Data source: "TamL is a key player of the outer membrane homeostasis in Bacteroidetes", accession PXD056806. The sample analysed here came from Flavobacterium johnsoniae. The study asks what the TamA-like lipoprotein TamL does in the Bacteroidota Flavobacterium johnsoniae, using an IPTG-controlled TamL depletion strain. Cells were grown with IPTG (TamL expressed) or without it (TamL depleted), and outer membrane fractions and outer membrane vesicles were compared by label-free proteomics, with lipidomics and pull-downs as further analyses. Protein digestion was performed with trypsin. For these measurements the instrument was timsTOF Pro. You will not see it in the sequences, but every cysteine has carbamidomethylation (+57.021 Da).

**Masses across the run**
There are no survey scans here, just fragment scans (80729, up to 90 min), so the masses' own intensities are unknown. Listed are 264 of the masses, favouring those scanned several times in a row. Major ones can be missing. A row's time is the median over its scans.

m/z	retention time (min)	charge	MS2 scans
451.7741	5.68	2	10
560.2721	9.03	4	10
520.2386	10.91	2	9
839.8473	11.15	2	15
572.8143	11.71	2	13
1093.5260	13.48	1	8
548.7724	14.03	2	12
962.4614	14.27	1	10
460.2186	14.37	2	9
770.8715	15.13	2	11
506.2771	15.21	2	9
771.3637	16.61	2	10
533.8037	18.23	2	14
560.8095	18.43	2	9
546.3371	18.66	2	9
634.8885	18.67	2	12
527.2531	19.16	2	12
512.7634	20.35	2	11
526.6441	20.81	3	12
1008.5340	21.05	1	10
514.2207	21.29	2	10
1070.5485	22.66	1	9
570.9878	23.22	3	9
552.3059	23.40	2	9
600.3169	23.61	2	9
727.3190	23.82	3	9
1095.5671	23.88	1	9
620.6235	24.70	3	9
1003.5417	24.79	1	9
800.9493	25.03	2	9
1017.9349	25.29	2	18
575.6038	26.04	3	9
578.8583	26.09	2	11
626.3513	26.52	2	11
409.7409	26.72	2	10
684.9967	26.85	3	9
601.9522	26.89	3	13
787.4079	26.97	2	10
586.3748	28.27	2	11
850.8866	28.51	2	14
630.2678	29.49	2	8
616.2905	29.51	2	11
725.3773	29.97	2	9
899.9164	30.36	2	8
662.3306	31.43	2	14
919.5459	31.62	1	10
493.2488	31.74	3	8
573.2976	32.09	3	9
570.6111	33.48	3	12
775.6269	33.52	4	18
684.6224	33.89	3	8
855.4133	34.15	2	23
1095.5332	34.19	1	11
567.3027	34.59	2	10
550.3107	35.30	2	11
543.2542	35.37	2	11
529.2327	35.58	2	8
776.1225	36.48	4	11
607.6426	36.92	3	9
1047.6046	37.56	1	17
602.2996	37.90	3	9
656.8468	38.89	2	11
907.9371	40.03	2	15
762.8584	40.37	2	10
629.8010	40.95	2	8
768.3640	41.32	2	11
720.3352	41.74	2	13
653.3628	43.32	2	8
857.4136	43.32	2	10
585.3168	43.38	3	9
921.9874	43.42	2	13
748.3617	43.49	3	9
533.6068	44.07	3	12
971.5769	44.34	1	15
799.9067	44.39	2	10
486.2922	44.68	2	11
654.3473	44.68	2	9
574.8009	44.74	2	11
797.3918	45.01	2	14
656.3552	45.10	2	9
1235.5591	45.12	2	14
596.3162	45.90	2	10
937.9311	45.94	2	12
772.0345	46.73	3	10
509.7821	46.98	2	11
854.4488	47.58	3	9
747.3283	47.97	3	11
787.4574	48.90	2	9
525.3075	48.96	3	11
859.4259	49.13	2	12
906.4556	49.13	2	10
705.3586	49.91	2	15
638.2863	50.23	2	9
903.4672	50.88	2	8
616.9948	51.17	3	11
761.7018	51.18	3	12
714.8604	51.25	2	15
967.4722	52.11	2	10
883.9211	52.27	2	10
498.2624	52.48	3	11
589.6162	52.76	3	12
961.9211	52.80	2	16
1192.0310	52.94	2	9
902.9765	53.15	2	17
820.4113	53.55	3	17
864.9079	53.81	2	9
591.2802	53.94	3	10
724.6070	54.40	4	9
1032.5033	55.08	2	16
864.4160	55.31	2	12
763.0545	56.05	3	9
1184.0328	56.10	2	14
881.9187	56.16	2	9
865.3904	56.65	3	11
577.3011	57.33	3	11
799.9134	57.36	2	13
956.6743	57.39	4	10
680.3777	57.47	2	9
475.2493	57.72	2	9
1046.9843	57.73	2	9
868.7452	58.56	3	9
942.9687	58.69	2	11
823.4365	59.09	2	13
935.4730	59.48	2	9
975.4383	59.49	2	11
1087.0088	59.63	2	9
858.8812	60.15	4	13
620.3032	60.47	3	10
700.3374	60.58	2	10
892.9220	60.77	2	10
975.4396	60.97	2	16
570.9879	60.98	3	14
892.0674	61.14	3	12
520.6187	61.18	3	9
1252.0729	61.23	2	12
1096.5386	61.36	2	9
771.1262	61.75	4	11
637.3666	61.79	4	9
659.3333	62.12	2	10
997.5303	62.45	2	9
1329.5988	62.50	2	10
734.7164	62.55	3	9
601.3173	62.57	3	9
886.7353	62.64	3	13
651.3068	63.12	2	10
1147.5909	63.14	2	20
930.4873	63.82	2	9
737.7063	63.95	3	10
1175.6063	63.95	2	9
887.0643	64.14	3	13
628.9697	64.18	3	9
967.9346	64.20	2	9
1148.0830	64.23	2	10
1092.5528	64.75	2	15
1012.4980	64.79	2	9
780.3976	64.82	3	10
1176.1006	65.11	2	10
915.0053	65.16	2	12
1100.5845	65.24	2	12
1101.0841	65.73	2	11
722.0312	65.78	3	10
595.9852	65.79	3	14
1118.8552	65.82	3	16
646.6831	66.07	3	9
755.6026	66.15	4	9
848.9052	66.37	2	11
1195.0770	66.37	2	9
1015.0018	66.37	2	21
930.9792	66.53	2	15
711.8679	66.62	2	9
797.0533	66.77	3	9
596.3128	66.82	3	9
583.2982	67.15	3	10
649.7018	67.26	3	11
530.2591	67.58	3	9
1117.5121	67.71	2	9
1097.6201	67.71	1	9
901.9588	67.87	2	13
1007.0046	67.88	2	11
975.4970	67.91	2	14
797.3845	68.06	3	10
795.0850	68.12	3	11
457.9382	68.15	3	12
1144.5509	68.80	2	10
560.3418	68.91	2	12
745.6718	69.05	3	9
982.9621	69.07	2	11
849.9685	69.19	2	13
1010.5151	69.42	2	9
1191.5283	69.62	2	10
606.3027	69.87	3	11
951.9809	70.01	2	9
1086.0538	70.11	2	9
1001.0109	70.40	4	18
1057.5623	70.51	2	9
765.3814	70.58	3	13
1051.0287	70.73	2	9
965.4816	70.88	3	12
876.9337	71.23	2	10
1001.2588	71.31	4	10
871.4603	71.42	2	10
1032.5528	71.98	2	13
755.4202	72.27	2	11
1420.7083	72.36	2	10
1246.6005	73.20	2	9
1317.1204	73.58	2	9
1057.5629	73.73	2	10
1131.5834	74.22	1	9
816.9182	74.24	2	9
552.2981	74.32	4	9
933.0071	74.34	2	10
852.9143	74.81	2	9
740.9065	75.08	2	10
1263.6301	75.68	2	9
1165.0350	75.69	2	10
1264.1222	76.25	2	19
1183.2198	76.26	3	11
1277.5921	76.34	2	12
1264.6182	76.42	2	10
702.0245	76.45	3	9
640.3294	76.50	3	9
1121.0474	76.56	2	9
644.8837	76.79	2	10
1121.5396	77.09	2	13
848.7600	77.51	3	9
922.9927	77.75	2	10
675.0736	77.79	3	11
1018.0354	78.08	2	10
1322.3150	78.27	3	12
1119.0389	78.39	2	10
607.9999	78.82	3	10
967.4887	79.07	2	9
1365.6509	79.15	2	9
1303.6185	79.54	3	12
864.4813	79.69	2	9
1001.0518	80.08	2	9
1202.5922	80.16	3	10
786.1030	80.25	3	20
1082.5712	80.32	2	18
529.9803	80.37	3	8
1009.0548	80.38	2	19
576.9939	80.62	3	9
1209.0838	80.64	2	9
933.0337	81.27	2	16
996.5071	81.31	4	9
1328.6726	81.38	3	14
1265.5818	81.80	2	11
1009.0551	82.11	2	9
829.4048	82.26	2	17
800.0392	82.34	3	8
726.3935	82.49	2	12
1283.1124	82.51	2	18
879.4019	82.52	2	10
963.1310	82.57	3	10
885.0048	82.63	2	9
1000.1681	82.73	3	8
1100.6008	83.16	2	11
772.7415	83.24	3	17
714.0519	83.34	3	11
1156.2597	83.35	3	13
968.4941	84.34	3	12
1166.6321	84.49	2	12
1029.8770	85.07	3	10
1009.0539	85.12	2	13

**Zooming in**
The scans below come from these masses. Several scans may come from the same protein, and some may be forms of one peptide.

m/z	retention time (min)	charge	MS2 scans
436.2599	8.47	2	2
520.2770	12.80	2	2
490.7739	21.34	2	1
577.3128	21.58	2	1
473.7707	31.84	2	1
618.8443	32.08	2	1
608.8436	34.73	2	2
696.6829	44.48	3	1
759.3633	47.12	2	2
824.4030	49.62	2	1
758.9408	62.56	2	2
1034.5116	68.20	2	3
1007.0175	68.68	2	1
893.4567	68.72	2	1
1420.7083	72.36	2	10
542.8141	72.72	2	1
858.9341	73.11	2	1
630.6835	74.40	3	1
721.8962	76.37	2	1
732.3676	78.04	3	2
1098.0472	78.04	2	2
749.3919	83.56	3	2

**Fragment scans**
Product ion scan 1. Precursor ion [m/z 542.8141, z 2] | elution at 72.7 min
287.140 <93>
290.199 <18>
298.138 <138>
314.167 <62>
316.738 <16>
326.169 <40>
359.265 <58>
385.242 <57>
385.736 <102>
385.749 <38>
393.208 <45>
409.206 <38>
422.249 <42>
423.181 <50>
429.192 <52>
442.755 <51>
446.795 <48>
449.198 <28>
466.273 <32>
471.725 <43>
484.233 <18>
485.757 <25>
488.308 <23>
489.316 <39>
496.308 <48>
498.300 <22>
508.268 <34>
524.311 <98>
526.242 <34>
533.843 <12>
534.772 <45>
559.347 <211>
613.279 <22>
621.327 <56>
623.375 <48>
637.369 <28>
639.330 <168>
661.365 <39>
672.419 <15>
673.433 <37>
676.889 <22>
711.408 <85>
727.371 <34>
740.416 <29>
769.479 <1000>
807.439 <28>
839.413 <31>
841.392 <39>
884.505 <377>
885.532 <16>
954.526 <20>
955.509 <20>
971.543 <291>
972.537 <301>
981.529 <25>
Assignment: LSDPLAELVK 0.99
Source protein: S1 motif domain-containing protein (SAMN05444388_101924, A0A1M5HMM2)
Fragment ions:
* 298.138 = b3-H2O
* 314.167 = LAE internal
* 326.169 = DPL internal
* 359.265 = y3
* 385.242 = y7 2+
* 442.755 = y8 2+
* 488.308 = y4
* 508.268 = b5-H2O
* 559.347 = y5
* 623.375 = PLAELV internal
* 672.419 = y6
* 769.479 = y7
* 884.505 = y8
* 954.526 = y9-NH3
* 971.543 = y9

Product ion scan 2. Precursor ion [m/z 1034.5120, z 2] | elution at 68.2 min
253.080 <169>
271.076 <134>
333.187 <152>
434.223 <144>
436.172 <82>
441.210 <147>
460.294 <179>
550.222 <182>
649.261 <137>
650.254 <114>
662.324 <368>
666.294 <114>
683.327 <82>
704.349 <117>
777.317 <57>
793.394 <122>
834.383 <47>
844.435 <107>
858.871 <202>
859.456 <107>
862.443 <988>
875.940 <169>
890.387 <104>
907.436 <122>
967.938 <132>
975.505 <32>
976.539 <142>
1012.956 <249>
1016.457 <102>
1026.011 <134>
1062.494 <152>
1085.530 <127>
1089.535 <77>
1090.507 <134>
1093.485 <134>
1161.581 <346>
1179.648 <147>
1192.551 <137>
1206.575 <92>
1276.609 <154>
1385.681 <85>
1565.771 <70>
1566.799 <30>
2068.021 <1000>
Assignment: SMVNAYQIDAISIGNGTASR 0.90
Source protein: S1 motif domain-containing protein (SAMN05444388_101924, A0A1M5HMM2)
Fragment ions:
* 333.187 = y3
* 649.261 = b6-NH3
* 662.324 = y7
* 666.294 = b6
* 777.317 = b7-NH3
* 844.435 = y9-H2O
* 862.443 = y9
* 875.940 = y17 2+
* 907.436 = b8
* 975.505 = y10
* 1026.011 = precursor-NH3 2+
* 1093.485 = b10
* 1161.581 = y12
* 1206.575 = b11
* 1276.609 = b12-NH3
* 1385.681 = y14-NH3
* 1565.771 = y15
* 2068.021 = precursor

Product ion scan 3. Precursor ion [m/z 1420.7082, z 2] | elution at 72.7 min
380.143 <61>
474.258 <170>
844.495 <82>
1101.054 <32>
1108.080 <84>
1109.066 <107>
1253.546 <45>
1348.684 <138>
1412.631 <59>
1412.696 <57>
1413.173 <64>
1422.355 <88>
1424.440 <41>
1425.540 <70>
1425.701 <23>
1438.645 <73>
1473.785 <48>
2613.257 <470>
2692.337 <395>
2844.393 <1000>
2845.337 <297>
Assignment: no confident match

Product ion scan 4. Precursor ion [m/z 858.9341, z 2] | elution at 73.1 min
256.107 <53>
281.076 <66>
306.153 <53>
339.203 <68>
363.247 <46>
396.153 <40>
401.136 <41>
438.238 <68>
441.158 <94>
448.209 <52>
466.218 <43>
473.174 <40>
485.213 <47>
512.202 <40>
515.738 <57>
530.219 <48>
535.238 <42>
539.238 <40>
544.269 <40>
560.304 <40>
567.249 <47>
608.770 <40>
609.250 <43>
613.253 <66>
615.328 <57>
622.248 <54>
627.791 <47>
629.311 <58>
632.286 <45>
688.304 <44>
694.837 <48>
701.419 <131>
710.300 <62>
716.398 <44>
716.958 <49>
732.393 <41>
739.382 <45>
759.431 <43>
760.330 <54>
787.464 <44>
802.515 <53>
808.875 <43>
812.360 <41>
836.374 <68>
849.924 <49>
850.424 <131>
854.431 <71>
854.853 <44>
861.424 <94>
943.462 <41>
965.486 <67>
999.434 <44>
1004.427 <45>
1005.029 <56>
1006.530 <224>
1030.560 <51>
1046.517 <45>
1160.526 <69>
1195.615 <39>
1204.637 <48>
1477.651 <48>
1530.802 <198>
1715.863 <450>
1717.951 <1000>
Assignment: DATGNLDETVIEQIAK 0.60
Source protein: S1 motif domain-containing protein (SAMN05444388_101924, A0A1M5HMM2), if the peptide is right
Fragment ions:
* 701.419 = y6
* 849.924 = precursor-H2O 2+
* 850.424 = precursor-NH3 2+
* 999.434 = b10-NH3
* 1030.560 = y9
* 1530.802 = y14

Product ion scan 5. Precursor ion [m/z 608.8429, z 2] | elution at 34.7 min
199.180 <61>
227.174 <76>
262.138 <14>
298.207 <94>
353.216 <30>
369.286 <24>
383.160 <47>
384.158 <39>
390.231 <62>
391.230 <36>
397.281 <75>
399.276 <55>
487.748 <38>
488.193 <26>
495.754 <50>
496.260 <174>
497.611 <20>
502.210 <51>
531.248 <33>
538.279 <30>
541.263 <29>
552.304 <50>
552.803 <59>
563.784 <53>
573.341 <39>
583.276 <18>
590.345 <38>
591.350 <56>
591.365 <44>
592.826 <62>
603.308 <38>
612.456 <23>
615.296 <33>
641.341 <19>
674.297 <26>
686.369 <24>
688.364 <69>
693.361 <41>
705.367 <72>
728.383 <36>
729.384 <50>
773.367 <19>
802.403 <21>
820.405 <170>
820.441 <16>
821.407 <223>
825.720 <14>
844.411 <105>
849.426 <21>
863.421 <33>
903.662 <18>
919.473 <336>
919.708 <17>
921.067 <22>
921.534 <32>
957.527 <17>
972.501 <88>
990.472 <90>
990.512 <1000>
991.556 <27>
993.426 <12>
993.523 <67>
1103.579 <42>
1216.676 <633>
Assignment: IILGDLSDKDK 0.98
Source protein: Circadian clock protein KaiB (BKM63_19460, A0A1J7C362)
Fragment ions:
* 199.180 = a2
* 227.174 = b2
* 262.138 = y2
* 369.286 = a4
* 390.231 = y3
* 397.281 = b4
* 495.754 = y9 2+
* 552.304 = y10 2+
* 552.803 = y10 2+ isotope
* 688.364 = y6-NH3
* 705.367 = y6
* 802.403 = y7-H2O
* 820.405 = y7
* 972.501 = y9-H2O
* 990.512 = y9
* 1103.579 = y10
* 1216.676 = precursor

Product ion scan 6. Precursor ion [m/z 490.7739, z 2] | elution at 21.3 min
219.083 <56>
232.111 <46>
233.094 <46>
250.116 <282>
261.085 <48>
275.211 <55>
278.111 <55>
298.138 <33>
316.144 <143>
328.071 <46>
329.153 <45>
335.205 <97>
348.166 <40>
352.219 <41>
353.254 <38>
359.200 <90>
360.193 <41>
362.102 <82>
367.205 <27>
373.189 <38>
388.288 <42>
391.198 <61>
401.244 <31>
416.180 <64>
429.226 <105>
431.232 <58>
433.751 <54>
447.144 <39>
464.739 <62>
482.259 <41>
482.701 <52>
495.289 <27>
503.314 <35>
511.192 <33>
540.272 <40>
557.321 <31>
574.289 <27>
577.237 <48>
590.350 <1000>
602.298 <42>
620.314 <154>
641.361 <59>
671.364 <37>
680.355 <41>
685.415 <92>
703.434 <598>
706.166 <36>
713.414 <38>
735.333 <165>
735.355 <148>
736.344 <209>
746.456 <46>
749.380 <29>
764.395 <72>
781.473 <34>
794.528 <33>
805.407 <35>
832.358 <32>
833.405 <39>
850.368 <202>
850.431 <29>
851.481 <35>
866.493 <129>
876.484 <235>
Assignment: NYISDLKK 0.99
Source protein: cysteine desulfurase (Fjoh_2511, A5FGX3)
Fragment ions:
* 250.116 = a2
* 261.085 = b2-NH3
* 275.211 = y2
* 278.111 = b2
* 352.219 = y6 2+
* 373.189 = b3-H2O
* 388.288 = y3
* 391.198 = b3
* 433.751 = y7 2+
* 482.259 = precursor-NH3 2+
* 503.314 = y4
* 590.350 = y5
* 685.415 = y6-H2O
* 703.434 = y6
* 866.493 = y7

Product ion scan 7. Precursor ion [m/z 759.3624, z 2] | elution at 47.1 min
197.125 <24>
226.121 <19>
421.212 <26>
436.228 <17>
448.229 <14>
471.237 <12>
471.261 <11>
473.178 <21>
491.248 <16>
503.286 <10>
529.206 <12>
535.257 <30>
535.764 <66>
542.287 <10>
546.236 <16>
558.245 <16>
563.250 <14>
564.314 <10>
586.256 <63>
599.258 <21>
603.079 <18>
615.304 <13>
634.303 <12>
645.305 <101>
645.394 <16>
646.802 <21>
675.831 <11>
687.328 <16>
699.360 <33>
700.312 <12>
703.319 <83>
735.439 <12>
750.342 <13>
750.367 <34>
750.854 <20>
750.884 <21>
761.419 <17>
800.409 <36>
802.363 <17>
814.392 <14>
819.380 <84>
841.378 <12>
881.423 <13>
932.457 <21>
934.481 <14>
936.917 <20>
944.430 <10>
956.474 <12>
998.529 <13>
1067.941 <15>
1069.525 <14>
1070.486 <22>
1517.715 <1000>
Assignment: LDGYHLNAADLCR 0.99
Source protein: Acyl-CoA synthetase (AMP-forming)/AMP-acid ligase II-like protein (Fjoh_4782, A5FAI7)
Fragment ions:
* 436.228 = HLNA internal
* 448.229 = y3
* 473.178 = DGYH internal
* 535.257 = y9 2+
* 546.236 = y4-NH3
* 563.250 = y4
* 586.256 = b5
* 634.303 = y5
* 645.305 = y11 2+
* 687.328 = y6-H2O
* 750.367 = precursor-H2O 2+
* 750.854 = precursor-NH3 2+
* 802.363 = y7-NH3
* 819.380 = y7
* 932.457 = y8
* 1069.525 = y9
* 1070.486 = b10
* 1517.715 = precursor

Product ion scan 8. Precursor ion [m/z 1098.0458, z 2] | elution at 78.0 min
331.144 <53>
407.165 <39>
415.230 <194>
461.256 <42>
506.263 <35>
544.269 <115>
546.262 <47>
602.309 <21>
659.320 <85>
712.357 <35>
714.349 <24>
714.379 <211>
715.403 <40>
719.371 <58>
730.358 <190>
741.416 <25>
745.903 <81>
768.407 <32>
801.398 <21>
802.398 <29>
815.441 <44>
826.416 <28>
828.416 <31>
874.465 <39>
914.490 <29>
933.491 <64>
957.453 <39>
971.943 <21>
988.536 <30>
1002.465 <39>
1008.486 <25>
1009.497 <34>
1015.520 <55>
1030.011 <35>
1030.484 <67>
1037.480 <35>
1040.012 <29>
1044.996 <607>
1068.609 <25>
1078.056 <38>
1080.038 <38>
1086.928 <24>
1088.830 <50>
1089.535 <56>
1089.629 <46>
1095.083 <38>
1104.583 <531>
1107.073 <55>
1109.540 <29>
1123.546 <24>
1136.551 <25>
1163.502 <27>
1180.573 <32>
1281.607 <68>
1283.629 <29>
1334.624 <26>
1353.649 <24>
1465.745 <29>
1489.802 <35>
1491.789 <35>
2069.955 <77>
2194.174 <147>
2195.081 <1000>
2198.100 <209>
Assignment: QAMIQSALATGDFFGLEPGNK 0.98
Source protein: Acyl-CoA synthetase (AMP-forming)/AMP-acid ligase II-like protein (Fjoh_4782, A5FAI7)
Fragment ions:
* 331.144 = b3
* 415.230 = y4
* 544.269 = y5
* 659.320 = b6
* 712.357 = b7-H2O
* 714.379 = y7
* 730.358 = b7
* 826.416 = b8-NH3
* 914.490 = b9
* 1015.520 = b10
* 1089.535 = precursor-NH3 2+
* 1123.546 = y10
* 1180.573 = y11
* 1281.607 = y12
* 1334.624 = b13
* 1465.745 = y14
* 2195.081 = precursor

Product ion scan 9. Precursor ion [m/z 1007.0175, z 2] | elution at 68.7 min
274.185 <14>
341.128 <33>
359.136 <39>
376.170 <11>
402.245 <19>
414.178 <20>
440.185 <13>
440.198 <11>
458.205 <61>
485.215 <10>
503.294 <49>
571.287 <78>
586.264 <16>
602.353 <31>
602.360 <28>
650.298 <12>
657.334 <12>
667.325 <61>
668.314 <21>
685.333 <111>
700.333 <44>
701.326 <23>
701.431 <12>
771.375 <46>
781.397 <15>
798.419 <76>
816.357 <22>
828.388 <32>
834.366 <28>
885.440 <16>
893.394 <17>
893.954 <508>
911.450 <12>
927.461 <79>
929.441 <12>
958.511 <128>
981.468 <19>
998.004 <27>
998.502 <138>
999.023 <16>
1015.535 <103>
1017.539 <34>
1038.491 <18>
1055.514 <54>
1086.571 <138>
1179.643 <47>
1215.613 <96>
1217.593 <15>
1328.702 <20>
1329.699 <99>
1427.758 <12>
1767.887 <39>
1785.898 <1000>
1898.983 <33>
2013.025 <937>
Assignment: NIPCTVIEAGPCVVTQVR 0.99
Source protein: Large ribosomal subunit protein uL3 (rplC, A5FMY1)
Fragment ions:
* 274.185 = y2
* 341.128 = PCT-H2O internal
* 359.136 = PCT internal
* 402.245 = y3
* 414.178 = GPCV internal
* 458.205 = PCTV internal
* 485.215 = b4
* 503.294 = y4
* 571.287 = PCTVI internal
* 586.264 = b5
* 602.360 = y5
* 657.334 = a6
* 667.325 = b6-H2O
* 668.314 = b6-NH3
* 685.333 = b6
* 700.333 = PCTVIE internal
* 701.431 = y6
* 781.397 = b7-NH3
* 798.419 = b7
* 927.461 = b8
* 958.511 = y8
* 981.468 = b9-NH3
* 998.004 = precursor-H2O 2+
* 998.502 = b9
* 1015.535 = y9
* 1038.491 = b10-NH3
* 1055.514 = b10
* 1086.571 = y10
* 1215.613 = y11
* 1328.702 = y12
* 1427.758 = y13
* 1767.887 = y16-H2O
* 1785.898 = y16
* 1898.983 = y17
* 2013.025 = precursor

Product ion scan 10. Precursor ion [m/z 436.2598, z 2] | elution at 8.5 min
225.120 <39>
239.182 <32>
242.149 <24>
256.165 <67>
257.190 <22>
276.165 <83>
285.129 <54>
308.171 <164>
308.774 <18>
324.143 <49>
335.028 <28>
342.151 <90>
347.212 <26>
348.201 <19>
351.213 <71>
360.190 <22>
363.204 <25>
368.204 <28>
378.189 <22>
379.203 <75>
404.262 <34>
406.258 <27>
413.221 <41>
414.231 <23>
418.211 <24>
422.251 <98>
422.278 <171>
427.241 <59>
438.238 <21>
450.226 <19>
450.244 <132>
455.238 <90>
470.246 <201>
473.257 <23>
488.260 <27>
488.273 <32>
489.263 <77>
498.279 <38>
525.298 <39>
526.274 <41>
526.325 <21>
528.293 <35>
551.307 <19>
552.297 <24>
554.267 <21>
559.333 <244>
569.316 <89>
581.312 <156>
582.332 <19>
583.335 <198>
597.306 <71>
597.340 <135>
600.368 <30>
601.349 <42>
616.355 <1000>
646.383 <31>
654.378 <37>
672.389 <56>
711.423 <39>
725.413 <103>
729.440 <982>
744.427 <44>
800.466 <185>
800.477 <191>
Assignment: AALGHFKK 0.99
Source protein: Large ribosomal subunit protein uL3 (rplC, A5FMY1)
Fragment ions:
* 242.149 = ALG internal
* 256.165 = b3
* 308.171 = LGH internal
* 363.204 = b7 2+
* 404.262 = y3-H2O
* 422.251 = a5
* 422.278 = y3
* 450.244 = b5
* 455.238 = LGHF internal
* 559.333 = y4
* 569.316 = a6
* 597.306 = b6
* 616.355 = y5
* 725.413 = b7
* 729.440 = y6
* 800.477 = y7

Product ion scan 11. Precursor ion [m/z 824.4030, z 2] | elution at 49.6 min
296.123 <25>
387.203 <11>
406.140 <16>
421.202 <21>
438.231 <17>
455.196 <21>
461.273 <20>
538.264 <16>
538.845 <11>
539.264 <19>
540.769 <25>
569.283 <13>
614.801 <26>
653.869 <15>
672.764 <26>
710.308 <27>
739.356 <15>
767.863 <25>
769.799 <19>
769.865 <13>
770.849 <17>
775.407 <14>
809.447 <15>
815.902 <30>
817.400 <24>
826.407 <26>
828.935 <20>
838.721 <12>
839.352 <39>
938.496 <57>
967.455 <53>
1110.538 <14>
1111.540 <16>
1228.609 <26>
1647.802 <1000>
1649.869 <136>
Assignment: IGYSFIKEGDAYER 0.99
Source protein: Acyl-CoA synthetase (AMP-forming)/AMP-acid ligase II-like protein (Fjoh_4782, A5FAI7)
Fragment ions:
* 421.202 = b4
* 538.264 = y4
* 540.769 = y9 2+
* 710.308 = y6
* 739.356 = y12 2+
* 767.863 = y13 2+
* 809.447 = b7
* 815.902 = precursor-NH3 2+
* 839.352 = y7
* 938.496 = b8
* 967.455 = y8
* 1110.538 = b10
* 1111.540 = b10 isotope
* 1647.802 = precursor

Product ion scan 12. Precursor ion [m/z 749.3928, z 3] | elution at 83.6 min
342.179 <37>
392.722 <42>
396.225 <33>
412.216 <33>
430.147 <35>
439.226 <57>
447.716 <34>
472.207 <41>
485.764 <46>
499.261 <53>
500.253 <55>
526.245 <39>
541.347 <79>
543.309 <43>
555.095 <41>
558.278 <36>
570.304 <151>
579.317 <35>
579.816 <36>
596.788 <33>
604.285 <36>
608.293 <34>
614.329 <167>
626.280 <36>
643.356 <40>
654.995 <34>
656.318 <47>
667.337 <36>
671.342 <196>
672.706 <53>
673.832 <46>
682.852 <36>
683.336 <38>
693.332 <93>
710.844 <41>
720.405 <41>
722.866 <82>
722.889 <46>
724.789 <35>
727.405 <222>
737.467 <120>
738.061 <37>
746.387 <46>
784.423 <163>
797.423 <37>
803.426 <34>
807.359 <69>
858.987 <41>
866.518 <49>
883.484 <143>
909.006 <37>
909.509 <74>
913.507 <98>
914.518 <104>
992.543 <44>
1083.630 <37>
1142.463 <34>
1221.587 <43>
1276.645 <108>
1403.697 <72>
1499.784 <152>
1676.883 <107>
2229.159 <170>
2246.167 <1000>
Assignment: no confident match

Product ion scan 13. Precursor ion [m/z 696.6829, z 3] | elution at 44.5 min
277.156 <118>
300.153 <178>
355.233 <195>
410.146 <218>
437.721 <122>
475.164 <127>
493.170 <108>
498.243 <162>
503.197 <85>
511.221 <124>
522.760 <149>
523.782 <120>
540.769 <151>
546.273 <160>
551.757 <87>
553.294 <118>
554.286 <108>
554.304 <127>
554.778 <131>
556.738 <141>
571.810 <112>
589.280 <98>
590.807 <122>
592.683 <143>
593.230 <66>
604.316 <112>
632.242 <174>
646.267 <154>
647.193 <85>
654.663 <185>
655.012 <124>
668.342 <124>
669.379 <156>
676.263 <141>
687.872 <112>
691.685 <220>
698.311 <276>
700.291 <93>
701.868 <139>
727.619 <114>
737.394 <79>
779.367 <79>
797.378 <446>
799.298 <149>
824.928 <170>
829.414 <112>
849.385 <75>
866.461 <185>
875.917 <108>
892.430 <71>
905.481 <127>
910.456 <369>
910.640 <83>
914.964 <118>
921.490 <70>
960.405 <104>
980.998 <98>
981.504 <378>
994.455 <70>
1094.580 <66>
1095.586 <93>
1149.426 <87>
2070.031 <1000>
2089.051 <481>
Assignment: QNNSTAHLQLAIEDSYKR 0.90
Source protein: S1 motif domain-containing protein (SAMN05444388_101924, A0A1M5HMM2)
Fragment ions:
* 277.156 = y4 2+
* 355.233 = LQL internal
* 554.286 = b10 2+
* 668.342 = y5
* 701.868 = b13-H2O 2+
* 779.367 = y6-H2O
* 797.378 = y6
* 849.385 = b8-NH3
* 866.461 = y15 2+
* 910.456 = y7
* 914.964 = y16-NH3 2+
* 981.504 = y8
* 994.455 = b9
* 1094.580 = y9

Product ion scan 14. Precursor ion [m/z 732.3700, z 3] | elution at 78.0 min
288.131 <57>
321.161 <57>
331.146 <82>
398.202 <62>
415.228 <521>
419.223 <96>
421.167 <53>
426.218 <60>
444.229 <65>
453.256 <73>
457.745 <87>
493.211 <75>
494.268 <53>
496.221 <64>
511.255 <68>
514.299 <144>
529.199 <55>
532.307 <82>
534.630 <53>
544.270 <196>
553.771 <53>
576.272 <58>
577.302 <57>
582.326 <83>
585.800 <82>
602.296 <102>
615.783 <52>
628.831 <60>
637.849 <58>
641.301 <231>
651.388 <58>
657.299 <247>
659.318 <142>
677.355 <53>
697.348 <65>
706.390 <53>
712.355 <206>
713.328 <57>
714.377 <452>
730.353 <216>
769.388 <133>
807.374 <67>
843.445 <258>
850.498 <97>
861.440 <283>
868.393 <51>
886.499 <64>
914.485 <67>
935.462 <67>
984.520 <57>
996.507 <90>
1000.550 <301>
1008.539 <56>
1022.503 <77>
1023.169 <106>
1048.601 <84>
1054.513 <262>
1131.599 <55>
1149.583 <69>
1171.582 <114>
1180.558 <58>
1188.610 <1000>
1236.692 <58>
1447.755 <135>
Same neutral mass as scan 8, at another charge and at about the same time. Recurring here: that scan's b3, b6, b7, b9, y4, y5, y7 and y11.
Assignment: QAMIQSALATGDFFGLEPGNK 0.90
Source protein: Acyl-CoA synthetase (AMP-forming)/AMP-acid ligase II-like protein (Fjoh_4782, A5FAI7)
Fragment ions:
* 331.146 = b3
* 398.202 = y4-NH3
* 415.228 = y4
* 421.167 = TGDF internal
* 426.218 = b4-H2O
* 444.229 = b4
* 544.270 = y5
* 553.771 = y10-NH3 2+
* 641.301 = y12 2+
* 659.318 = b6
* 697.348 = y7-NH3
* 712.355 = b7-H2O
* 713.328 = b7-NH3
* 714.377 = y7
* 730.353 = b7
* 843.445 = b8
* 861.440 = y8
* 914.485 = b9
* 1180.558 = y11

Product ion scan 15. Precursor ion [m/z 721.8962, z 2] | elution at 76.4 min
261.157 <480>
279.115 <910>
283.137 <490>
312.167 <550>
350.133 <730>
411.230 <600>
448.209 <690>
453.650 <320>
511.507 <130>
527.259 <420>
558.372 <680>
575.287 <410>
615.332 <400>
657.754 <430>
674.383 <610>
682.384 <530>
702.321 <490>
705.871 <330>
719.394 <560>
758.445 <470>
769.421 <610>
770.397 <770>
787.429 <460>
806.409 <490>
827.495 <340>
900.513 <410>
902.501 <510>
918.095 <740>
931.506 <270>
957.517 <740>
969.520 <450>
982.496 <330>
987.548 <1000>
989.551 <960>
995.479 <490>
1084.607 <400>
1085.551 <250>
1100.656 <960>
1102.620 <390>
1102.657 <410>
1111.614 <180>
Assignment: DLNISLNDLIANK 0.99
Source protein: S1 motif domain-containing protein (SAMN05444388_101924, A0A1M5HMM2)
Fragment ions:
* 261.157 = y2
* 558.372 = y5
* 769.421 = y7-H2O
* 770.397 = b7
* 787.429 = y7
* 900.513 = y8
* 969.520 = y9-H2O
* 987.548 = y9
* 1111.614 = b10

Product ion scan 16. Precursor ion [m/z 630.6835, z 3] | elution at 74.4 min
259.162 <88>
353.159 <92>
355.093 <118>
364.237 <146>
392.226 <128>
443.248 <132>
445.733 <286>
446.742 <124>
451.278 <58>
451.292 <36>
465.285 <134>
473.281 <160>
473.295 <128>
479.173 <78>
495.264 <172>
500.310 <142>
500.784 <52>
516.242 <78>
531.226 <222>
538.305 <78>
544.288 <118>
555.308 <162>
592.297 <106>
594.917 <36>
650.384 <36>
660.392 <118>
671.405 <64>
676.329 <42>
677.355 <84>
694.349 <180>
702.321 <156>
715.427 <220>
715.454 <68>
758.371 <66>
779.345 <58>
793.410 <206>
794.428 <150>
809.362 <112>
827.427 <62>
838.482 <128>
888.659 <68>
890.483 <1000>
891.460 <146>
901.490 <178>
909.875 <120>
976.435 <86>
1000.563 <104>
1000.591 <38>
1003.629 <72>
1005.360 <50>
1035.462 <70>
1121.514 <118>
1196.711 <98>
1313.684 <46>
Assignment: no peptide assigned

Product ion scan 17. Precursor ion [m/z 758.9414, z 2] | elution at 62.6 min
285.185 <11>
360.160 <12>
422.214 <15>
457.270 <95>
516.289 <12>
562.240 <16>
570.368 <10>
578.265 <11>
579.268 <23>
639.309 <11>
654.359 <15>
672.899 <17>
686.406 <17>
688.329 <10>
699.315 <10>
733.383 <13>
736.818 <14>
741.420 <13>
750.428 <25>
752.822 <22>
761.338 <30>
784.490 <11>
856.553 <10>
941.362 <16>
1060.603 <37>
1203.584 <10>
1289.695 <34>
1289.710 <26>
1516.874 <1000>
Assignment: KVGETAFTILPNVK 0.90
Source protein: Acyl-CoA synthetase (AMP-forming)/AMP-acid ligase II-like protein (Fjoh_4782, A5FAI7)
Fragment ions:
* 457.270 = y4
* 570.368 = y5
* 733.383 = b7
* 750.428 = precursor-NH3 2+
* 784.490 = y7
* 1060.603 = b10
* 1289.710 = y12
* 1516.874 = precursor

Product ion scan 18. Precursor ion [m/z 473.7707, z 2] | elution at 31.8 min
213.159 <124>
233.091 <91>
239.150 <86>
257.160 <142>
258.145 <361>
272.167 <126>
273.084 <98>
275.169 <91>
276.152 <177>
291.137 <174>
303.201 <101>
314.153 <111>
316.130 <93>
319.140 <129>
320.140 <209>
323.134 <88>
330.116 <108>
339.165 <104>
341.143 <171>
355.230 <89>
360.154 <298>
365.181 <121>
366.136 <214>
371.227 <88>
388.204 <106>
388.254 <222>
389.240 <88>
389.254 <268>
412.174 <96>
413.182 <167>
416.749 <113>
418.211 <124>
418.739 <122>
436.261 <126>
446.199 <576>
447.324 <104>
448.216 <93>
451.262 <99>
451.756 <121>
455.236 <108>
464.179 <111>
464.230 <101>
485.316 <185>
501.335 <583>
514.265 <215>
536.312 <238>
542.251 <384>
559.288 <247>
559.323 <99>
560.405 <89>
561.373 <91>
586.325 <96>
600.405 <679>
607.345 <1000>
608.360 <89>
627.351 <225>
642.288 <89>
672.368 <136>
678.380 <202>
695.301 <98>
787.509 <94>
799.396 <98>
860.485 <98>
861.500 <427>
Assignment: NS(-18.01)YVIIQK 0.85
Source protein: Large ribosomal subunit protein uL3 (rplC, A5FMY1)
Fragment ions:
* 257.160 = y2-H2O
* 258.145 = y2-NH3
* 275.169 = y2
* 319.140 = a3
* 355.230 = IIQ internal
* 371.227 = y3-NH3
* 388.254 = y3
* 416.749 = y7 2+
* 446.199 = b4
* 501.335 = y4
* 542.251 = b5-NH3
* 559.288 = b5
* 600.405 = y5
* 672.368 = b6

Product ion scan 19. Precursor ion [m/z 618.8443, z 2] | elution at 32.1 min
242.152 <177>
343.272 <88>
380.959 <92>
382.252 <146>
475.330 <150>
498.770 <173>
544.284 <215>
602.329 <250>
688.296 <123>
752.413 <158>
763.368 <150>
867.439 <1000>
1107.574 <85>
Assignment: LQKDYDTLIK 0.90
Source protein: S1 motif domain-containing protein (SAMN05444388_101924, A0A1M5HMM2)
Fragment ions:
* 242.152 = b2
* 752.413 = y6
* 763.368 = b6
* 867.439 = y7

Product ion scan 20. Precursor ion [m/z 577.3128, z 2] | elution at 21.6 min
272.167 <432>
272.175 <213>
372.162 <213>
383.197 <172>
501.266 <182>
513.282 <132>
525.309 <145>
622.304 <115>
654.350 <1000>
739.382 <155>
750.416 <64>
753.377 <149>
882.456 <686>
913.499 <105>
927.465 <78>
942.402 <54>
Assignment: ELEKPGLDPR 0.60
Source protein: S1 motif domain-containing protein (SAMN05444388_101924, A0A1M5HMM2), if the peptide is right
Fragment ions:
* 272.175 = y2
* 654.350 = b6
* 750.416 = b7-NH3
* 882.456 = b8

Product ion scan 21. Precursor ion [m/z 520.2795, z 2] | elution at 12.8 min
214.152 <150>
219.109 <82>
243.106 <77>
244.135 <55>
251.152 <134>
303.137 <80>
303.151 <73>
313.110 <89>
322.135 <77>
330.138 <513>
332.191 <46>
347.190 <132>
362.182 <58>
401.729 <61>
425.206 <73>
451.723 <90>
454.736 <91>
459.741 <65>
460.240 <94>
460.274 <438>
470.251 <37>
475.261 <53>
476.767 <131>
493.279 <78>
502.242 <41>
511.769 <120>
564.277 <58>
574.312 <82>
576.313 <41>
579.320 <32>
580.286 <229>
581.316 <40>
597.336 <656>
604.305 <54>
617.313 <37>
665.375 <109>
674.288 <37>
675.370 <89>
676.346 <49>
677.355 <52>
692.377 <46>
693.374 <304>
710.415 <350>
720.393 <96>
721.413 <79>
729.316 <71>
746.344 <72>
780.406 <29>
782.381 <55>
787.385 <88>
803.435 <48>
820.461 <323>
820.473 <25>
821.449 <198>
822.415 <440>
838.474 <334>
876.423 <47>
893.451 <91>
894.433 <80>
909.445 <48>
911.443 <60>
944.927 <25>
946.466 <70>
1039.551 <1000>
Assignment: SNQIHIEAK 0.99
Source protein: 4-hydroxy-tetrahydrodipicolinate reductase (dapB, A0A1M5KRT2)
Fragment ions:
* 251.152 = IH internal
* 313.110 = b3-NH3
* 330.138 = b3
* 347.190 = y3
* 425.206 = b4-H2O
* 460.274 = y4
* 476.767 = y8 2+
* 493.279 = IHIE internal
* 511.769 = precursor-NH3 2+
* 579.320 = y5-H2O
* 580.286 = b5
* 597.336 = y5
* 665.375 = a6
* 675.370 = b6-H2O
* 676.346 = b6-NH3
* 693.374 = b6
* 710.415 = y6
* 820.473 = y7-H2O
* 821.449 = y7-NH3
* 822.415 = b7
* 838.474 = y7
* 876.423 = b8-NH3
* 893.451 = b8
* 1039.551 = precursor

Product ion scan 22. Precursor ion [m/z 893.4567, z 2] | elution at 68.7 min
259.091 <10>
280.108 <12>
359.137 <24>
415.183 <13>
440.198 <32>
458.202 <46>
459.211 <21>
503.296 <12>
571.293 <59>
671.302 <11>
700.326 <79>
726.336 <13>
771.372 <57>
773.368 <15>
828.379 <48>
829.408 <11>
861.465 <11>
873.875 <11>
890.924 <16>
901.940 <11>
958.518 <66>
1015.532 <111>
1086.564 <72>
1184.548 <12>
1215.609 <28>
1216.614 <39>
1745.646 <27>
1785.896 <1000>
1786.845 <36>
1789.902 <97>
Relative to scan 9, this peptide measures about 227.12 Da lighter. Shared peaks include scan 9's y4, y8, y9, y10 and y11. Moved by the same mass: scan 9's b5 to 359.137 (b3 here), b6 to 458.202 (b4 here), b7 to 571.293 (b5 here), b8 to 700.326 (b6 here), b9 to 771.372 (b7 here).
Assignment: PCTVIEAGPCVVTQVR 0.99
Source protein: Large ribosomal subunit protein uL3 (rplC, A5FMY1)
Fragment ions:
* 359.137 = b3
* 440.198 = b4-H2O
* 458.202 = b4
* 503.296 = y4
* 571.293 = b5
* 700.326 = b6
* 771.372 = b7
* 828.379 = b8
* 861.465 = y7
* 958.518 = y8
* 1015.532 = y9
* 1086.564 = y10
* 1184.548 = b11
* 1215.609 = y11
* 1216.614 = y11 isotope
* 1785.896 = precursor

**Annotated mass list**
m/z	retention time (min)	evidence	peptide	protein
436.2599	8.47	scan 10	AALGHFKK	rplC
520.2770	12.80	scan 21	SNQIHIEAK	dapB
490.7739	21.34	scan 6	NYISDLKK	cysteine desulfurase (A5FGX3)
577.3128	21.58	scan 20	ELEKPGLDPR (uncertain)	S1 motif domain-containing protein (A0A1M5HMM2), if the peptide is right
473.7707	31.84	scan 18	NS(-18.01)YVIIQK	rplC
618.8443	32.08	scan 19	LQKDYDTLIK	S1 motif domain-containing protein (A0A1M5HMM2)
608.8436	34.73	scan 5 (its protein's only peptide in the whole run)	IILGDLSDKDK	Circadian clock protein KaiB (A0A1J7C362) (rests on one peptide)
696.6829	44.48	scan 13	QNNSTAHLQLAIEDSYKR	S1 motif domain-containing protein (A0A1M5HMM2)
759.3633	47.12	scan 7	LDGYHLNAADLCR	Acyl-CoA synthetase (AMP-forming)/AMP-acid ligase II-like protein (A5FAI7)
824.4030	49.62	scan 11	IGYSFIKEGDAYER	Acyl-CoA synthetase (AMP-forming)/AMP-acid ligase II-like protein (A5FAI7)
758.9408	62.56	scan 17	KVGETAFTILPNVK	Acyl-CoA synthetase (AMP-forming)/AMP-acid ligase II-like protein (A5FAI7)
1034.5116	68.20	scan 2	SMVNAYQIDAISIGNGTASR	S1 motif domain-containing protein (A0A1M5HMM2)
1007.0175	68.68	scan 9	NIPCTVIEAGPCVVTQVR	rplC
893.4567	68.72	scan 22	PCTVIEAGPCVVTQVR	rplC
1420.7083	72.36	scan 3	no label	-
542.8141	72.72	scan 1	LSDPLAELVK	S1 motif domain-containing protein (A0A1M5HMM2)
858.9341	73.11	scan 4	DATGNLDETVIEQIAK (uncertain)	S1 motif domain-containing protein (A0A1M5HMM2), if the peptide is right
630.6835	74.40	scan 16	no label	-
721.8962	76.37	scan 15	DLNISLNDLIANK	S1 motif domain-containing protein (A0A1M5HMM2)
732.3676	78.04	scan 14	QAMIQSALATGDFFGLEPGNK	Acyl-CoA synthetase (AMP-forming)/AMP-acid ligase II-like protein (A5FAI7)
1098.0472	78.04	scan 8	QAMIQSALATGDFFGLEPGNK	Acyl-CoA synthetase (AMP-forming)/AMP-acid ligase II-like protein (A5FAI7)
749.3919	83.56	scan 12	no label	-

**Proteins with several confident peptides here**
- Scans 1, 2, 13, 15 and 19: 5 peptides of S1 motif domain-containing protein (SAMN05444388_101924, A0A1M5HMM2). These scans cover residues 56-65, 255-272, 362-381, 436-445 and 568-580 of its 707 residues. Scans 4 and 20 may belong here too.
- Scans 7, 8, 11, 14 and 17: 4 peptides of Acyl-CoA synthetase (AMP-forming)/AMP-acid ligase II-like protein (Fjoh_4782, A5FAI7). These scans cover residues 15-41, 76-96 and 202-215 of its 348 residues.
- Scans 9, 10, 18 and 22: 4 peptides of Large ribosomal subunit protein uL3 (rplC, A5FMY1). These scans cover residues 21-38, 63-70 and 198-205 of its 205 residues.